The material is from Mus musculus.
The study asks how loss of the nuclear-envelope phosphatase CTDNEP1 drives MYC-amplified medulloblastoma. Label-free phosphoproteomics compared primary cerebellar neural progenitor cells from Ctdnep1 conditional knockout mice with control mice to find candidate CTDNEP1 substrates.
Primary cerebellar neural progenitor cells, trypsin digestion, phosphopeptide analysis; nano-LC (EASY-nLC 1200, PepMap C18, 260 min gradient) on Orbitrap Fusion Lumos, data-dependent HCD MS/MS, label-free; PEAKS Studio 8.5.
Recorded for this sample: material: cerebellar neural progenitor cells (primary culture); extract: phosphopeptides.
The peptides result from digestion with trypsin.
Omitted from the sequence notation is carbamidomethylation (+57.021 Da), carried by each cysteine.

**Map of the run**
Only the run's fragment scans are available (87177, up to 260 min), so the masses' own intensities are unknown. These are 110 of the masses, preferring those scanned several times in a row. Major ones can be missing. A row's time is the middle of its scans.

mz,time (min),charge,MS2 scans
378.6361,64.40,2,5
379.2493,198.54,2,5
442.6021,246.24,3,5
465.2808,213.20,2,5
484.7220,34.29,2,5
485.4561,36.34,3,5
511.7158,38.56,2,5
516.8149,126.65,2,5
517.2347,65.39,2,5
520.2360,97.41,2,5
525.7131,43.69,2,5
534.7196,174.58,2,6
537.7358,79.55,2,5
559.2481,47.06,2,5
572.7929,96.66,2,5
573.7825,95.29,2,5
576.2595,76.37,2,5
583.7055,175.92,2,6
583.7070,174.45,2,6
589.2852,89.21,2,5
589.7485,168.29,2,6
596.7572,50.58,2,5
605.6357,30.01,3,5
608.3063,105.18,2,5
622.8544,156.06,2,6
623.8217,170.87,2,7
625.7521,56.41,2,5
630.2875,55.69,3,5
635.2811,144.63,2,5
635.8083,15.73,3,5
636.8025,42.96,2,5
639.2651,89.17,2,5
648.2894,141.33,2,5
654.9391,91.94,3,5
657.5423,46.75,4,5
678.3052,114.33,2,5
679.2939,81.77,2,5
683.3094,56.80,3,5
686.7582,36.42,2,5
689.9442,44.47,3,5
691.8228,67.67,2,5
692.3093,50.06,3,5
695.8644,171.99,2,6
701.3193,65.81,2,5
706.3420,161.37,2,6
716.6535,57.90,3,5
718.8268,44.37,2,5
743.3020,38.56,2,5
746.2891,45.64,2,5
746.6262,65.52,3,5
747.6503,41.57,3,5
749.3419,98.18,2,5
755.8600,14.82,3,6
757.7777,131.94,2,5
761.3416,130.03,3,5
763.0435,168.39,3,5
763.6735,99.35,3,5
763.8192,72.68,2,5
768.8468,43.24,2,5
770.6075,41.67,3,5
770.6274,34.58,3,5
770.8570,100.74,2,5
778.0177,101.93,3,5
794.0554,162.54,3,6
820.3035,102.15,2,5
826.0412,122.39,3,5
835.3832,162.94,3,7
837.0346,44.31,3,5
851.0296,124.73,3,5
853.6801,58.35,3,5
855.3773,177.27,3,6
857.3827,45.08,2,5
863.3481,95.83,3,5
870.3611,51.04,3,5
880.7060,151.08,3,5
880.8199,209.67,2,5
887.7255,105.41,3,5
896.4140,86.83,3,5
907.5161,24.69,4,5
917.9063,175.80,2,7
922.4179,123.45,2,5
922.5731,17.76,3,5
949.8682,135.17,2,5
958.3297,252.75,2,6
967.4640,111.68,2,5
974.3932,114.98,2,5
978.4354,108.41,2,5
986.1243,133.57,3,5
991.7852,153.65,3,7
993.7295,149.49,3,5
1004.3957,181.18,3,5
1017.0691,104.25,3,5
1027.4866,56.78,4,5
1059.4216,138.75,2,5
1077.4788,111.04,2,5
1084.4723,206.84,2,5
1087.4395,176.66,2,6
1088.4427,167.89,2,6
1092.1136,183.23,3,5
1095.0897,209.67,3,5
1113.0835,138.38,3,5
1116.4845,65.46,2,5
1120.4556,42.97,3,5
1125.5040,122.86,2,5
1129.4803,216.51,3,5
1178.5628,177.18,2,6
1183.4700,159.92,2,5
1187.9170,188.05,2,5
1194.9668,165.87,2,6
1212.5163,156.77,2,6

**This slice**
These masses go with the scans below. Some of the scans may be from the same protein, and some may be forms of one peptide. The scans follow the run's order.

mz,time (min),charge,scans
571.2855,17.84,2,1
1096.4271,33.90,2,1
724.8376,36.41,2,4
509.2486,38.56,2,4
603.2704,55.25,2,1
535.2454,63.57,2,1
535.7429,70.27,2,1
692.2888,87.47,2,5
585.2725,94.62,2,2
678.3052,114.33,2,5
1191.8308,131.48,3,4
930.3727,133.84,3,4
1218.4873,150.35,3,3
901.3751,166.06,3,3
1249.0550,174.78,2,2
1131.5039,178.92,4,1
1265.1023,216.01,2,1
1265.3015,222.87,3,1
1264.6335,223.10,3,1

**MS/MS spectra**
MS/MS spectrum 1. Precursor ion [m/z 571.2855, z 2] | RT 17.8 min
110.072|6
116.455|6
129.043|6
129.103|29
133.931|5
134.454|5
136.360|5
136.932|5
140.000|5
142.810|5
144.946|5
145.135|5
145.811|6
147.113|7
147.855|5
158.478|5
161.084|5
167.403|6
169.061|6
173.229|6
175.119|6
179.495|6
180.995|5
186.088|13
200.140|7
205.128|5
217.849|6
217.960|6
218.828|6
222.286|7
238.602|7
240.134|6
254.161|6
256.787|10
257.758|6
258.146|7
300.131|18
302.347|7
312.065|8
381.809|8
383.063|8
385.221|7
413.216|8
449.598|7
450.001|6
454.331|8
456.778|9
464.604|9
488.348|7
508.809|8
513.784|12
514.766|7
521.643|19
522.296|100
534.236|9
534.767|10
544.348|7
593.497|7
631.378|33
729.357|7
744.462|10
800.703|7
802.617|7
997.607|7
Peak annotations:
ion	m/z
y1	147.113
y6	729.357
b2	186.088
b3	300.131
b4	413.216
y1-H2O	129.103
y5-H3PO4	544.348
y6-H3PO4	631.378
y7-H3PO4	744.462
b2-NH3	169.061
a4	385.221
p-H3PO4++	522.296
Match: ANNLSSLS(ph)KK
Confidence: toss-up
Not ruled out: ANNLSS(ph)LSKK [toss-up]; ANNLS(ph)SLSKK [long shot]
Source protein: Vesicle-trafficking protein SEC22b (Sec22b, O08547)

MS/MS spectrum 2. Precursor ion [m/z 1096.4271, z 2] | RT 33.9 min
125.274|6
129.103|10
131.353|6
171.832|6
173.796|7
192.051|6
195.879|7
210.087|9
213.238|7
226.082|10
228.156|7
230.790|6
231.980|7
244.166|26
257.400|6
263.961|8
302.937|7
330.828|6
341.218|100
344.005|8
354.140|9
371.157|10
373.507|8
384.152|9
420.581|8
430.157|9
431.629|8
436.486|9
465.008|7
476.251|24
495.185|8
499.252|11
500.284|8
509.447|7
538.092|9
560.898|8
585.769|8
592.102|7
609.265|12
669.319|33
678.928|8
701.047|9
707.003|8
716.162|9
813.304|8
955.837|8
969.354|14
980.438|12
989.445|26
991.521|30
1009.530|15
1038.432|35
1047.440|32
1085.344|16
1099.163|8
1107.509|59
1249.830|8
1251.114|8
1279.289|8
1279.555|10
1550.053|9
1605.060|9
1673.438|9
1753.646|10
Peak annotations:
ion	m/z
y2	244.166
y3	341.218
y5	609.265
y10	1107.509
y12	1279.555
b10	1085.344
y1-H2O	129.103
y10-H3PO4	1009.530
b17-H3PO4	1753.646
p-H3PO4++	1047.440
int(DPGT)	371.157
int(QEGD)	430.157
int(PGTDK)	499.252
Match: S(ph)SSAENQEGDPGTDKST(ph)PPK
Confidence: toss-up
Not ruled out: S(ph)SSAENQEGDPGTDKS(ph)TPPK [long shot]; SSS(ph)AENQEGDPGTDKST(ph)PPK [long shot]
Source protein: Histone-lysine N-methyltransferase NSD2 (Nsd2, Q8BVE8), if the peptide is right

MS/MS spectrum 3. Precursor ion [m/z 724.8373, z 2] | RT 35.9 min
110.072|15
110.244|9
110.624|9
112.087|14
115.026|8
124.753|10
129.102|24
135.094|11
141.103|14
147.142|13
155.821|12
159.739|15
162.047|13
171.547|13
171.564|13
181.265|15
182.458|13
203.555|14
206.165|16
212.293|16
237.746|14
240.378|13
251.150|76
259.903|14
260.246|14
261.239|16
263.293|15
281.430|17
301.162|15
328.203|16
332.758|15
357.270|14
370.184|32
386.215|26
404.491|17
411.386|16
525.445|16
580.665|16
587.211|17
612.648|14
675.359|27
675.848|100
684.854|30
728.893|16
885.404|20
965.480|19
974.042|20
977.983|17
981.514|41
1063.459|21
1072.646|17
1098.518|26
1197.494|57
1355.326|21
Peak annotations:
ion	m/z
y4	386.215
y10	981.514
b3	301.162
b10	1063.459
b4-H3PO4	370.184
b10-H3PO4	965.480
p-H3PO4++	675.848
R-NH3 immonium	112.087
Match: SRGS(ph)PAAQLDGGPR
Confidence: toss-up
Source protein: Peroxisomal biogenesis factor 39 (Pex39, Q9D727), if the peptide is right

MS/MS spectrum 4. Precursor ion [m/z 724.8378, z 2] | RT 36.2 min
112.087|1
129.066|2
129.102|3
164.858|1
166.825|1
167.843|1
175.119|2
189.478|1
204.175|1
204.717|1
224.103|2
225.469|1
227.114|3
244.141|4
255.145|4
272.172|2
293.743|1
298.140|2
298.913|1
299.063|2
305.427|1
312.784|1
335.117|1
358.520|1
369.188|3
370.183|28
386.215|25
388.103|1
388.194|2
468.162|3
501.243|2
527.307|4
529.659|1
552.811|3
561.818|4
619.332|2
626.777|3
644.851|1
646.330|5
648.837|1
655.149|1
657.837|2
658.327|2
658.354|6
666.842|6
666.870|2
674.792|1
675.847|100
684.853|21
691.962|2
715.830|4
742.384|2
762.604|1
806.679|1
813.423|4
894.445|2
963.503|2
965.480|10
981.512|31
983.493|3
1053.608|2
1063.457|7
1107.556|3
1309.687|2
Peak annotations:
ion	m/z
y1	175.119
y2	272.172
y4	386.215
y5	501.243
y7	742.384
y8	813.423
y10	981.512
b2	244.141
b4	468.162
b10	1063.457
y2-NH3	255.145
y4-NH3	369.188
y10-H2O	963.503
y12-H3PO4	1107.556
b2-NH3	227.114
b4-H3PO4	370.183
b10-H3PO4	965.480
p-H3PO4++	675.847
p-H2O++	715.830
R-NH3 immonium	112.087
Match: SRGS(ph)PAAQLDGGPR
Confidence: near certain
Source protein: Peroxisomal biogenesis factor 39 (Pex39, Q9D727)

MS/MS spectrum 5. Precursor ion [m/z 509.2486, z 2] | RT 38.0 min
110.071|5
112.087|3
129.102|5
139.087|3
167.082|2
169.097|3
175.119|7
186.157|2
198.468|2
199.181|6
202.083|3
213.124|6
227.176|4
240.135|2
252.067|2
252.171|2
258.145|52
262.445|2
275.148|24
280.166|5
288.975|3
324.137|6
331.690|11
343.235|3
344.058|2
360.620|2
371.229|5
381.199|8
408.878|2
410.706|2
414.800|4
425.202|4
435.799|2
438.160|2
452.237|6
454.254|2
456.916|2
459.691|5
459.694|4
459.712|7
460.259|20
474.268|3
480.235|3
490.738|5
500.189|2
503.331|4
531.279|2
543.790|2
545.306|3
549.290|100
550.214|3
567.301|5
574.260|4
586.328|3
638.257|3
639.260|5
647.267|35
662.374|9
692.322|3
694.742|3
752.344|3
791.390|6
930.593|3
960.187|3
Peak annotations:
ion	m/z
y1	175.119
y4	550.214
y5	647.267
y5++	324.137
b3	258.145
b4	371.229
y3-H3PO4	381.199
y4-H3PO4	452.237
y5-H3PO4	549.290
y5-H3PO4++	275.148
y6-H3PO4	662.374
y6-H3PO4++	331.690
b3-H2O	240.135
a4	343.235
p-H3PO4++	460.259
int(PA)	169.097
int(LL-CO)	199.181
int(LL)	227.176
H immonium	110.071
R-NH3 immonium	112.087
Match: SGLLPAHS(ph)R
Confidence: near certain
Source protein: Testis-expressed protein 2 (Tex2, Q6ZPJ0)

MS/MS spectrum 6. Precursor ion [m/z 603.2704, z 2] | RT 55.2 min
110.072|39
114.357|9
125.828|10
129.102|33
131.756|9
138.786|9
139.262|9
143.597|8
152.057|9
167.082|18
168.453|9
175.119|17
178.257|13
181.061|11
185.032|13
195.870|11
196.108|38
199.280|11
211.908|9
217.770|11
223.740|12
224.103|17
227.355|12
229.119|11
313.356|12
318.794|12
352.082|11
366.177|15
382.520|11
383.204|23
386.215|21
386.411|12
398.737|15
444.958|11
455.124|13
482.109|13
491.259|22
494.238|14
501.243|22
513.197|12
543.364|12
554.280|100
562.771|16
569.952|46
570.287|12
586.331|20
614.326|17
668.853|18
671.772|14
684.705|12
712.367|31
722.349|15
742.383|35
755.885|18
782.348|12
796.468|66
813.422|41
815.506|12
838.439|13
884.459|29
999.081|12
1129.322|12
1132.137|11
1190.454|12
Compared with scan 4, the neutral mass is about 243.13 Da lighter. The peaks in common include scan 4's y1, y4, y5, y7 and y8.
Peak annotations:
ion	m/z
y1	175.119
y4	386.215
y5	501.243
y6	614.326
y7	742.383
y8	813.422
y9	884.459
y10++	491.259
b3-H3PO4	224.103
b5-H3PO4	366.177
b6-H3PO4	494.238
b8-H3PO4	722.349
p-H3PO4++	554.280
Match: GS(ph)PAAQLDGGPR
Confidence: near certain
Source protein: Peroxisomal biogenesis factor 39 (Pex39, Q9D727)

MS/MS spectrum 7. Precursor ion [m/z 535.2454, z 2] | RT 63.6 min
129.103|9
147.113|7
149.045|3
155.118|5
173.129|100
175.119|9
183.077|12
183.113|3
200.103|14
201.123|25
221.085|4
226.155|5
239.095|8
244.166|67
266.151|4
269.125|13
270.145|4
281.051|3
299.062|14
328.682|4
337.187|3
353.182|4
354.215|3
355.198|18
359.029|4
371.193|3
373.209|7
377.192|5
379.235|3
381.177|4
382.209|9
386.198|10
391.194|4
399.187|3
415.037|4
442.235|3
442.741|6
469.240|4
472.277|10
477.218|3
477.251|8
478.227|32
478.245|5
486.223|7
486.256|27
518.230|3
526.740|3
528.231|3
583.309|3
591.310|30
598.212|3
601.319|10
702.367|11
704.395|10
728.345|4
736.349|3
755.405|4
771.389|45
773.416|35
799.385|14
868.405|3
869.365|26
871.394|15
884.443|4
Peak annotations:
ion	m/z
y1	147.113
y2	244.166
y3	373.209
y4	472.277
y5	601.319
y6	702.367
y7	869.365
b2	201.123
b5	598.212
y1-H2O	129.103
y2-H2O	226.155
y3-H2O	355.198
y5-H2O	583.309
y7-H3PO4	771.389
y7-H3PO4++	386.198
y8-H3PO4++	442.741
b2-H2O	183.113
b3-H3PO4	270.145
b4-H3PO4	371.193
b7-H3PO4	728.345
a2	173.129
p-H3PO4++	486.256
Match: SLS(ph)TEVEPK
Confidence: near certain
Source protein: Testis-expressed protein 2 (Tex2, Q6ZPJ0)

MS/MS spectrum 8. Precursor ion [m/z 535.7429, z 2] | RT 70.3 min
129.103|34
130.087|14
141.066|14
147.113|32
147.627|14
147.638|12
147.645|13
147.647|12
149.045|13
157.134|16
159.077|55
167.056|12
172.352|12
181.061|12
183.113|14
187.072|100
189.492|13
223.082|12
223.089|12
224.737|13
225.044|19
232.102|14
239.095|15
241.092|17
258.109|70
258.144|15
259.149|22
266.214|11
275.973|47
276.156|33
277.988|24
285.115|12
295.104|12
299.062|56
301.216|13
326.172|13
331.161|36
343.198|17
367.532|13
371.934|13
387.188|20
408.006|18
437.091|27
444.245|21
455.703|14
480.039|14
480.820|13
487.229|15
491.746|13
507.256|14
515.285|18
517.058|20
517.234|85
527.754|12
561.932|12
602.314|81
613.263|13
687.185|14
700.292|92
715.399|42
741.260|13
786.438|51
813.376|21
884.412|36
Peak annotations:
ion	m/z
y1	147.113
y5	613.263
y6	700.292
y7	813.376
y8	884.412
b2	187.072
b3	258.109
y1-H2O	129.103
y1-NH3	130.087
y3-H3PO4	331.161
y4-H3PO4	444.245
y5-H3PO4	515.285
y5-H3PO4++	258.144
y6-H3PO4	602.314
y7-H3PO4	715.399
y8-H3PO4	786.438
a2	159.077
int(ALSA)	343.198
int(SALD)	387.188
Match: GEALSALDS(ph)K
Confidence: near certain
Source protein: Vesicle-trafficking protein SEC22b (Sec22b, O08547)

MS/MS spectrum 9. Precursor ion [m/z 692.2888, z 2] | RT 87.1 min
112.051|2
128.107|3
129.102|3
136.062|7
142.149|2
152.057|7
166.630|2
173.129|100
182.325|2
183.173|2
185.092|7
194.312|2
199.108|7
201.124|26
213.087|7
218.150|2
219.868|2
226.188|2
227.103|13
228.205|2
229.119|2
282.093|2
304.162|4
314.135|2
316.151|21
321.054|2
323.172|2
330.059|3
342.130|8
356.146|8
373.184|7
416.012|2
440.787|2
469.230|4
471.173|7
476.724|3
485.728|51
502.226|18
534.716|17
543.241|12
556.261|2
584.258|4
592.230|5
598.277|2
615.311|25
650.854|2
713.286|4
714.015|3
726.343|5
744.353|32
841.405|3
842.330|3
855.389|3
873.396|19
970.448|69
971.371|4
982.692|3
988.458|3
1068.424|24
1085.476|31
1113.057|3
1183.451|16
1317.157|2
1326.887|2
Peak annotations:
ion	m/z
y2	304.162
y9	1183.451
y9++	592.230
b2	201.124
b5	556.261
y3-H3PO4	373.184
y4-H3PO4	502.226
y9-H3PO4	1085.476
y9-H3PO4++	543.241
a2	173.129
int(EPE)	356.146
int(IEPE)	469.230
int(PEEVE)	584.258
Match: SIEPEEVES(ph)RE
Confidence: likely
Source protein: Envelope protein (A0A0A0U6W1), if the peptide is right

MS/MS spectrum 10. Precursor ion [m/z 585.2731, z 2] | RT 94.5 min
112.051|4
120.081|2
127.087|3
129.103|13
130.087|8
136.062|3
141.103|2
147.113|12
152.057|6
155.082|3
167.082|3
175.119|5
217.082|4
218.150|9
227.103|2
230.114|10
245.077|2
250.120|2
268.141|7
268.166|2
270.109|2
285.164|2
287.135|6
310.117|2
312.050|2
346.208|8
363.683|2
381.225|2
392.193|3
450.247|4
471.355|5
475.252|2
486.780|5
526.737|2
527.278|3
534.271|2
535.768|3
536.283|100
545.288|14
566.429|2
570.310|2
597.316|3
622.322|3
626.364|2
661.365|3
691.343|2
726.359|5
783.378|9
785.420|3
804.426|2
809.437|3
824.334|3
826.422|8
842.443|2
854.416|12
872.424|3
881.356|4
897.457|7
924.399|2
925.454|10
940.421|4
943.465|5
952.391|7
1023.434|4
Peak annotations:
ion	m/z
y1	147.113
y2	218.150
y4	346.208
y5	475.252
y6	622.322
b2	268.141
b3	381.225
b6	824.334
b7	881.356
b8	952.391
b9	1023.434
y1-H2O	129.103
y1-NH3	130.087
y7-H3PO4	691.343
y8-H3PO4	804.426
b4-H3PO4	450.247
b5-H3PO4	597.316
b6-H3PO4	726.359
b6-H3PO4++	363.683
b7-H3PO4	783.378
b7-H3PO4++	392.193
b8-H3PO4	854.416
b9-H3PO4	925.454
a8	924.399
p-H3PO4++	536.283
F immonium	120.081
Match: (pyro)-QRLS(ph)FEGAAK
Confidence: near certain
Source protein: Centromere protein V (Cenpv, Q9CXS4)

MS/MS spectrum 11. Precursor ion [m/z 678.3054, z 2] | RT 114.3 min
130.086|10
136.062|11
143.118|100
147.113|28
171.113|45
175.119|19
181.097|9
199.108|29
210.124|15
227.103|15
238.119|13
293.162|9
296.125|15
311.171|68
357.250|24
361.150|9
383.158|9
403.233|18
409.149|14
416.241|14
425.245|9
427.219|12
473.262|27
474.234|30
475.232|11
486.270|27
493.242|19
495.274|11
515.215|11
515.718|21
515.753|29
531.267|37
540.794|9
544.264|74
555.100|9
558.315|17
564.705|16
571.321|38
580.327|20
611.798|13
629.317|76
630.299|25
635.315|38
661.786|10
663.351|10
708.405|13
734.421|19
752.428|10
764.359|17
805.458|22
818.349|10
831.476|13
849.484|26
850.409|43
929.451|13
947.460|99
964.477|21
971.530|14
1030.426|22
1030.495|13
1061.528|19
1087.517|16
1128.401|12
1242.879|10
Peak annotations:
ion	m/z
y1	147.113
y3	357.250
y7	850.409
y8	947.460
y8++	474.234
b2	171.113
b4	409.149
b8	818.349
y1-NH3	130.086
y7-H3PO4	752.428
y8-H3PO4	849.484
y8-H2O	929.451
y8-H3PO4++	425.245
y9-H3PO4	1030.495
y9-H3PO4++	515.753
y10-H3PO4	1087.517
y10-H3PO4++	544.264
b3-H2O	210.124
b4-H3PO4	311.171
a2	143.118
p-H3PO4++	629.317
Match: GIGT(ph)PPNTT(ph)PIK
Confidence: very likely
Not ruled out: GIGT(ph)PPNT(ph)TPIK [long shot]
Source protein: Histone-lysine N-methyltransferase NSD2 (Nsd2, Q8BVE8)

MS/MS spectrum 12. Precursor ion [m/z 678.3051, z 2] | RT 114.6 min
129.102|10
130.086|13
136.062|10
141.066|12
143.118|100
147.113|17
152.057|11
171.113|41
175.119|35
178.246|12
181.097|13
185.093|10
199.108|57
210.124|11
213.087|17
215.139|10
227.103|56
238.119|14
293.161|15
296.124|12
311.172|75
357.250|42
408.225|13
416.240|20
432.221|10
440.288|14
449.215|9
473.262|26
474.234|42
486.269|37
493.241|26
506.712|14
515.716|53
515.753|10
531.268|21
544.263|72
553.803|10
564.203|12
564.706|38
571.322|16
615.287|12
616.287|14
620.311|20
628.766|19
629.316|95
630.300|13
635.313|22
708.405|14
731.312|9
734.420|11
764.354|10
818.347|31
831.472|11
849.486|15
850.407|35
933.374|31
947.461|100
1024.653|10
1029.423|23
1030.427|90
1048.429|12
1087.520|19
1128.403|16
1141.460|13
Same precursor as scan 11 and at about the same time. Recurring here: scan 11's b2, b8, y1, y3, y7, y8 and y8++.
Peak annotations:
ion	m/z
y1	147.113
y3	357.250
y7	850.407
y8	947.461
y8++	474.234
b2	171.113
b8	818.347
y1-H2O	129.102
y1-NH3	130.086
y4-H3PO4	440.288
y8-H3PO4	849.486
y9-H3PO4++	515.753
y10-H3PO4	1087.520
y10-H3PO4++	544.263
b3-H2O	210.124
b4-H3PO4	311.172
b5-H3PO4	408.225
a2	143.118
p-H3PO4++	629.316
Match: GIGT(ph)PPNTT(ph)PIK
Confidence: very likely
Source protein: Histone-lysine N-methyltransferase NSD2 (Nsd2, Q8BVE8)

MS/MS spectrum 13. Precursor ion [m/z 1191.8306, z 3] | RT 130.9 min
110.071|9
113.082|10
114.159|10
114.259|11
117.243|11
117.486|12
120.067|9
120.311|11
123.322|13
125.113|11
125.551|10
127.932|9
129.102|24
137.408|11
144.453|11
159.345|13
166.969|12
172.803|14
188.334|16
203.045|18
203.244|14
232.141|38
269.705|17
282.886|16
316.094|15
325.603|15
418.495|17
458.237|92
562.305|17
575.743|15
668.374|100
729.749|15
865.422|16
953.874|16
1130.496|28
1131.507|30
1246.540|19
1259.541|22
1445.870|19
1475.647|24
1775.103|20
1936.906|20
Peak annotations:
ion	m/z
y2	232.141
y4	458.237
y6	668.374
y10	1131.507
y11	1246.540
y13	1475.647
b10	1130.496
b11	1259.541
Match: EAALEDRESEEVS(ph)DSELEQTDSCTDPLPEGR
Confidence: toss-up
Not ruled out: EAALEDRESEEVSDS(ph)ELEQTDSCTDPLPEGR [toss-up]
Source protein: Poly(A)-specific ribonuclease PARN (Parn, Q8VDG3)

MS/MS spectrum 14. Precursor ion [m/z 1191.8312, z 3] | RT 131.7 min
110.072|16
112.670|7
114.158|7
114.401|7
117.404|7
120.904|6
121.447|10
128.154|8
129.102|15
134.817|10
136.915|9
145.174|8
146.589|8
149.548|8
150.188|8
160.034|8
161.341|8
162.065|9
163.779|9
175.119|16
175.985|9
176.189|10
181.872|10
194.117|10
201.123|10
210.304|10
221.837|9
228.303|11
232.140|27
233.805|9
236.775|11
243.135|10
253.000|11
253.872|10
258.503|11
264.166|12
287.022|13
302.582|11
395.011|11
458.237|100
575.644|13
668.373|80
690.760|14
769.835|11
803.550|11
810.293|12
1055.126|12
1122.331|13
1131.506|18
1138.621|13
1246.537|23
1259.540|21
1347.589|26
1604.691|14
Peak annotations:
ion	m/z
y1	175.119
y2	232.140
y4	458.237
y6	668.373
y10	1131.506
y11	1246.537
y12	1347.589
y14	1604.691
b11	1259.540
int(LE)	243.135
Match: EAALEDRESEEVS(ph)DSELEQTDSCTDPLPEGR
Confidence: toss-up
Not ruled out: EAALEDRESEEVSDS(ph)ELEQTDSCTDPLPEGR [toss-up]
Source protein: Poly(A)-specific ribonuclease PARN (Parn, Q8VDG3)

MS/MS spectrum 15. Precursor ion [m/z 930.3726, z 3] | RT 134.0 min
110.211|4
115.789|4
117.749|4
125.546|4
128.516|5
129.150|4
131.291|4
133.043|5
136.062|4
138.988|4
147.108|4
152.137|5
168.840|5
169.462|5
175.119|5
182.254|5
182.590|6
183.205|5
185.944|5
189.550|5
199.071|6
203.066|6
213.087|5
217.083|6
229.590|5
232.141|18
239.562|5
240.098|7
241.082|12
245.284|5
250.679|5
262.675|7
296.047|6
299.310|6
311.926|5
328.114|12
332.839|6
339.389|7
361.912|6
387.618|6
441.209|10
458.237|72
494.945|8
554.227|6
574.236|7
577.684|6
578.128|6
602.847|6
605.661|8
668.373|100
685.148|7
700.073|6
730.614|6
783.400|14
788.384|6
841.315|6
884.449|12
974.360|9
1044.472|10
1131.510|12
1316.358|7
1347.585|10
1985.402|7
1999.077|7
Peak annotations:
ion	m/z
y1	175.119
y2	232.141
y4	458.237
y6	668.373
y7	783.400
y8	884.449
y9	1044.472
y10	1131.510
y12	1347.585
b2	217.083
b5	574.236
y4-NH3	441.209
b2-H2O	199.071
b3-H2O	328.114
b9-H3PO4	974.360
int(DS)	203.066
int(DP)	213.087
C(cam) immonium	133.043
Match: ESEEVS(ph)DSELEQTDSCTDPLPEGR
Confidence: toss-up
Not ruled out: ESEEVSDS(ph)ELEQTDSCTDPLPEGR [toss-up]
Source protein: Poly(A)-specific ribonuclease PARN (Parn, Q8VDG3)

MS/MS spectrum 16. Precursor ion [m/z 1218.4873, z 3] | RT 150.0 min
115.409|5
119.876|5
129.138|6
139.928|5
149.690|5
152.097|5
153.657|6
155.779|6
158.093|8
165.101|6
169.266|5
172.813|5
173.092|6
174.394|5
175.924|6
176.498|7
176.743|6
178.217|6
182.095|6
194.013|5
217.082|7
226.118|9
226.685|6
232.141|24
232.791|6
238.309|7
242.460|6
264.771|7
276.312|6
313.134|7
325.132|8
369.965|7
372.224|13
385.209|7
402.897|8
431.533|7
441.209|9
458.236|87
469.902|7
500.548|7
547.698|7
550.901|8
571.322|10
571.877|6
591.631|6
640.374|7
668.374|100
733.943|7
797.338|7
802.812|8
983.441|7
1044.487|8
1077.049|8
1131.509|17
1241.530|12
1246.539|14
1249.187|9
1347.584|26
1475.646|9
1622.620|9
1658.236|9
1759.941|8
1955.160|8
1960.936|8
Peak annotations:
ion	m/z
y2	232.141
y4	458.236
y5	571.322
y6	668.374
y9	1044.487
y10	1131.509
y11	1246.539
y12	1347.584
y13	1475.646
b4	385.209
y1-NH3	158.093
y4-NH3	441.209
b9-H3PO4	983.441
b11-H3PO4	1241.530
b14-H3PO4	1622.620
a2	173.092
int(SE)	217.082
Match: EAALEDRES(ph)EEVS(ph)DSELEQTDSCTDPLPEGR
Confidence: likely
Not ruled out: EAALEDRES(ph)EEVSDS(ph)ELEQTDSCTDPLPEGR [long shot]; EAALEDRESEEVS(ph)DS(ph)ELEQTDSCTDPLPEGR [long shot]
Source protein: Poly(A)-specific ribonuclease PARN (Parn, Q8VDG3)

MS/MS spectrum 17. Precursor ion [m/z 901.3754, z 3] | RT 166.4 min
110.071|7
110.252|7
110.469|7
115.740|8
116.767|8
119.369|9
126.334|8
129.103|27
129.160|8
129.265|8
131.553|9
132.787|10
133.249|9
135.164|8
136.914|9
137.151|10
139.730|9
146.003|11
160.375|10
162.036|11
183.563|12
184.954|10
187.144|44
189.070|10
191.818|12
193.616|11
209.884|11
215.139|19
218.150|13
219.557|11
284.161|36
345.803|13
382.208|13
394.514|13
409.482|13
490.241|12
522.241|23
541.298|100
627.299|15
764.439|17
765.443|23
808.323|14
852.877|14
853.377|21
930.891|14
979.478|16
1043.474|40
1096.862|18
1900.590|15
Peak annotations:
ion	m/z
y2	218.150
y5	541.298
y9	1043.474
y9++	522.241
b2	215.139
y1-H2O	129.103
y9-CH4SO	979.478
y9-CH4SO++	490.241
b3-H3PO4	284.161
a2	187.144
Match: TLS(ph)VAAAFNEDEDSEPEEM(ox)PPEAK
Confidence: toss-up
Not ruled out: TLSVAAAFNEDEDS(ph)EPEEM(ox)PPEAK [long shot]
Source protein: PEST proteolytic signal-containing nuclear protein (Pcnp, Q6P8I4), if the peptide is right

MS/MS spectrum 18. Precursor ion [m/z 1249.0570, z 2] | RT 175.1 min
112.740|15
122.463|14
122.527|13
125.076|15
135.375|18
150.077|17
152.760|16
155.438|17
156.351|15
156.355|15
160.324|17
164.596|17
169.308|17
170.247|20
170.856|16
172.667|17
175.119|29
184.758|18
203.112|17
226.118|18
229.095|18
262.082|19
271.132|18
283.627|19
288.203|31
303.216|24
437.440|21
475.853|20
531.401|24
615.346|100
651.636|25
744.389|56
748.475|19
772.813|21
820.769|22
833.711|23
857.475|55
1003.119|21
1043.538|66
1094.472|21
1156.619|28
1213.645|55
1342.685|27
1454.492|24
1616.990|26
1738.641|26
Peak annotations:
ion	m/z
y1	175.119
y2	288.203
y5	615.346
y6	744.389
y7	857.475
y9	1043.538
y10	1156.619
y11	1213.645
y12	1342.685
Match: GSAEGTS(ph)DLEQEGLGEIEPTEIR
Confidence: toss-up
Not ruled out: GSAEGT(ph)SDLEQEGLGEIEPTEIR [long shot]; GS(ph)AEGTSDLEQEGLGEIEPTEIR [long shot]
Source protein: PHD and RING finger domain-containing protein 1 (Phrf1, A6H619)

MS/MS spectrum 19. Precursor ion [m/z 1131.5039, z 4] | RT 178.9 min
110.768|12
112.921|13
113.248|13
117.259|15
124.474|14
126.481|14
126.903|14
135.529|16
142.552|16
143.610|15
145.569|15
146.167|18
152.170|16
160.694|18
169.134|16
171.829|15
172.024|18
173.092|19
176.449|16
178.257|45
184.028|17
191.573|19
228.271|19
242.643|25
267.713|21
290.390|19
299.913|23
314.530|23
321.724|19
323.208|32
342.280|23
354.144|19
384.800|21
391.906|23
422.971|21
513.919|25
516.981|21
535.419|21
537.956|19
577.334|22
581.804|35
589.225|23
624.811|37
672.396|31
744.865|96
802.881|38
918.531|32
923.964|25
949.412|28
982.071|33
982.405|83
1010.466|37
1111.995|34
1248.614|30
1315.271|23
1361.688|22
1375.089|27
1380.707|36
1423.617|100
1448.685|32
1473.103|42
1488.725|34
Peak annotations:
ion	m/z
y5	672.396
y7	918.531
y9++	581.804
y12	1488.725
y12++	744.865
y17++	1010.466
y25+++	982.071
y24-H3PO4++	1375.089
y25-H3PO4++	1423.617
b14-H2O	1448.685
a2	173.092
int(PPK)	323.208
y25+++ M+1	982.405
Match: AEPPKPEVVDSTESIPVS(ph)DEDSDAMVDDPNDEDFVPFRPR
Confidence: toss-up
Not ruled out: AEPPKPEVVDSTESIPVSDEDS(ph)DAMVDDPNDEDFVPFRPR [long shot]
Source protein: Zinc finger MYM-type protein 3 (Zmym3, Q9JLM4), if the peptide is right

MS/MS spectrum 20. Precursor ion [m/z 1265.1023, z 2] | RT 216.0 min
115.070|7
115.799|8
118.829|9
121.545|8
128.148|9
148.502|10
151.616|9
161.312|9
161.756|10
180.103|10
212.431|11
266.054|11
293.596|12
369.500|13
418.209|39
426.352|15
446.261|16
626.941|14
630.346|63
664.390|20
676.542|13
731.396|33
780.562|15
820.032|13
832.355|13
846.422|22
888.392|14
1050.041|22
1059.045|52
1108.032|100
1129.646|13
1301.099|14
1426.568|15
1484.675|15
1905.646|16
Peak annotations:
ion	m/z
y4	446.261
y6	630.346
y7	731.396
y8	846.422
y22++	1108.032
y22-H3PO4++	1059.045
Match: GWAPPGPS(ph)PSSGALDLLDTPSGLEK
Confidence: long shot
Not ruled out: GWAPPGPSPSS(ph)GALDLLDTPSGLEK [long shot]; GWAPPGPSPS(ph)SGALDLLDTPSGLEK [long shot]
Source protein: Zinc finger MYM-type protein 3 (Zmym3, Q9JLM4), if the peptide is right

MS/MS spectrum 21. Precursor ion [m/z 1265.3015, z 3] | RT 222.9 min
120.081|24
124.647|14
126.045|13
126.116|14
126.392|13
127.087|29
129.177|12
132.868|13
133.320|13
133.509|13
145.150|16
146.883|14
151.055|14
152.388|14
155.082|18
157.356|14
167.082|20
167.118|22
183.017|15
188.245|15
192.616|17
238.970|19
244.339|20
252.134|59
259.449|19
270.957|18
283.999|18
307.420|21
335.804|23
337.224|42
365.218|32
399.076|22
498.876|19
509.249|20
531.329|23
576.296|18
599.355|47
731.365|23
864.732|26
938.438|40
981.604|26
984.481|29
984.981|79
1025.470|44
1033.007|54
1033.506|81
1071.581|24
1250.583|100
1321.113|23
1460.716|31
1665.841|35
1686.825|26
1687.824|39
Peak annotations:
ion	m/z
y7	938.438
y8	1025.470
y10	1250.583
y12	1460.716
y14	1686.825
y17++	984.481
y18++	1033.007
b2	155.082
b3	252.134
b4	365.218
a2	127.087
a4	337.224
int(PPLPPP)	599.355
y17++ M+1	984.981
y18++ M+1	1033.506
y14 M+1	1687.824
Match: GPPLPPPPPLPQSLTAS(ph)PPPSPEPLPQSPLETCYR as its M+2 isotope
Confidence: toss-up
Not ruled out: GPPLPPPPPLPQS(ph)LTASPPPSPEPLPQSPLETCYR as its M+2 isotope [long shot]; GPPLPPPPPLPQSLT(ph)ASPPPSPEPLPQSPLETCYR as its M+2 isotope [long shot]
Source protein: N-alpha-acetyltransferase 80 (Naa80, Q9R123)

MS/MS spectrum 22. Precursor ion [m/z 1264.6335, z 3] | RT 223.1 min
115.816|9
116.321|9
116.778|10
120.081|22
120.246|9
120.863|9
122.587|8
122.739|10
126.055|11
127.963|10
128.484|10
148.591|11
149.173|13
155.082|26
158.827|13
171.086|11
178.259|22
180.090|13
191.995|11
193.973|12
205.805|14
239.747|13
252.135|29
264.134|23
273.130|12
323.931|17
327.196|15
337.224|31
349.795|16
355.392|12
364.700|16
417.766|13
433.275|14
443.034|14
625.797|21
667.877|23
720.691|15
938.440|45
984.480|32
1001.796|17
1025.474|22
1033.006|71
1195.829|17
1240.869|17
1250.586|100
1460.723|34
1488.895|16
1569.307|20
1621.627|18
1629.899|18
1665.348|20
Peak annotations:
ion	m/z
y7	938.440
y8	1025.474
y10	1250.586
y10++	625.797
y12	1460.723
y17++	984.480
y18++	1033.006
b2	155.082
b3	252.135
y31-H3PO4++	1665.348
b17-H3PO4	1629.899
Match: GPPLPPPPPLPQSLTAS(ph)PPPSPEPLPQSPLETCYR
Confidence: toss-up
Not ruled out: GPPLPPPPPLPQS(ph)LTASPPPSPEPLPQSPLETCYR [long shot]; GPPLPPPPPLPQSLT(ph)ASPPPSPEPLPQSPLETCYR [long shot]
Source protein: N-alpha-acetyltransferase 80 (Naa80, Q9R123)

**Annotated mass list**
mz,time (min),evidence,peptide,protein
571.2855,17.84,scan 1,ANNLSSLS(ph)KK (site uncertain),Sec22b
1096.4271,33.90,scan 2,S(ph)SSAENQEGDPGTDKST(ph)PPK (only a guess),"Nsd2, if the peptide is right"
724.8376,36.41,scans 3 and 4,SRGS(ph)PAAQLDGGPR,Pex39
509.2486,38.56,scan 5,SGLLPAHS(ph)R,Tex2
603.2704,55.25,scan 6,GS(ph)PAAQLDGGPR,Pex39
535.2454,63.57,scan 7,SLS(ph)TEVEPK,Tex2
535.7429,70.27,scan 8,GEALSALDS(ph)K,Sec22b
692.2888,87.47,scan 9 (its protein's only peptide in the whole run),SIEPEEVES(ph)RE (uncertain),"Envelope protein (A0A0A0U6W1), if the peptide is right (rests on one peptide)"
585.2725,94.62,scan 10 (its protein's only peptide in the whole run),(pyro)-QRLS(ph)FEGAAK,Cenpv (rests on one peptide)
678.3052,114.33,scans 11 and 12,GIGT(ph)PPNTT(ph)PIK,Nsd2
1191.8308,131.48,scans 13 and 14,EAALEDRESEEVS(ph)DSELEQTDSCTDPLPEGR (site uncertain),Parn
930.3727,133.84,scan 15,ESEEVS(ph)DSELEQTDSCTDPLPEGR (site uncertain),Parn
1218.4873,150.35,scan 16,EAALEDRES(ph)EEVS(ph)DSELEQTDSCTDPLPEGR (site uncertain),Parn
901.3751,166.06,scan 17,TLS(ph)VAAAFNEDEDSEPEEM(ox)PPEAK (uncertain),"Pcnp, if the peptide is right"
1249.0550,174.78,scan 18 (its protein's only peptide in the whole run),GSAEGTS(ph)DLEQEGLGEIEPTEIR (site uncertain),Phrf1 (rests on one peptide)
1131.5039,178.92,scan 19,AEPPKPEVVDSTESIPVS(ph)DEDSDAMVDDPNDEDFVPFRPR (only a guess),"Zmym3, if the peptide is right"
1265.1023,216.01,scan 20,GWAPPGPS(ph)PSSGALDLLDTPSGLEK (only a guess),"Zmym3, if the peptide is right"
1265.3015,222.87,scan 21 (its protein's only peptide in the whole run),GPPLPPPPPLPQSLTAS(ph)PPPSPEPLPQSPLETCYR as its M+2 isotope (site uncertain),Naa80 (rests on one peptide)
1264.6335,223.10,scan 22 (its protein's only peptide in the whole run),GPPLPPPPPLPQSLTAS(ph)PPPSPEPLPQSPLETCYR (site uncertain),Naa80 (rests on one peptide)

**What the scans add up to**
- Scans 1 and 8: 2 peptides of Vesicle-trafficking protein SEC22b (Sec22b, O08547). These scans cover residues 160-179 of its 215 residues.
- Scans 4 and 6: 2 peptides of Peroxisomal biogenesis factor 39 (Pex39, Q9D727). These scans cover residues 99-112 of its 114 residues. Scan 3 may belong here too.
- Scans 5 and 7: 2 peptides of Testis-expressed protein 2 (Tex2, Q6ZPJ0). These scans cover residues 193-201 and 726-734 of its 1128 residues.
- Scans 13, 14, 15 and 16: 2 peptides of Poly(A)-specific ribonuclease PARN (Parn, Q8VDG3). These scans cover residues 561-591 of its 624 residues.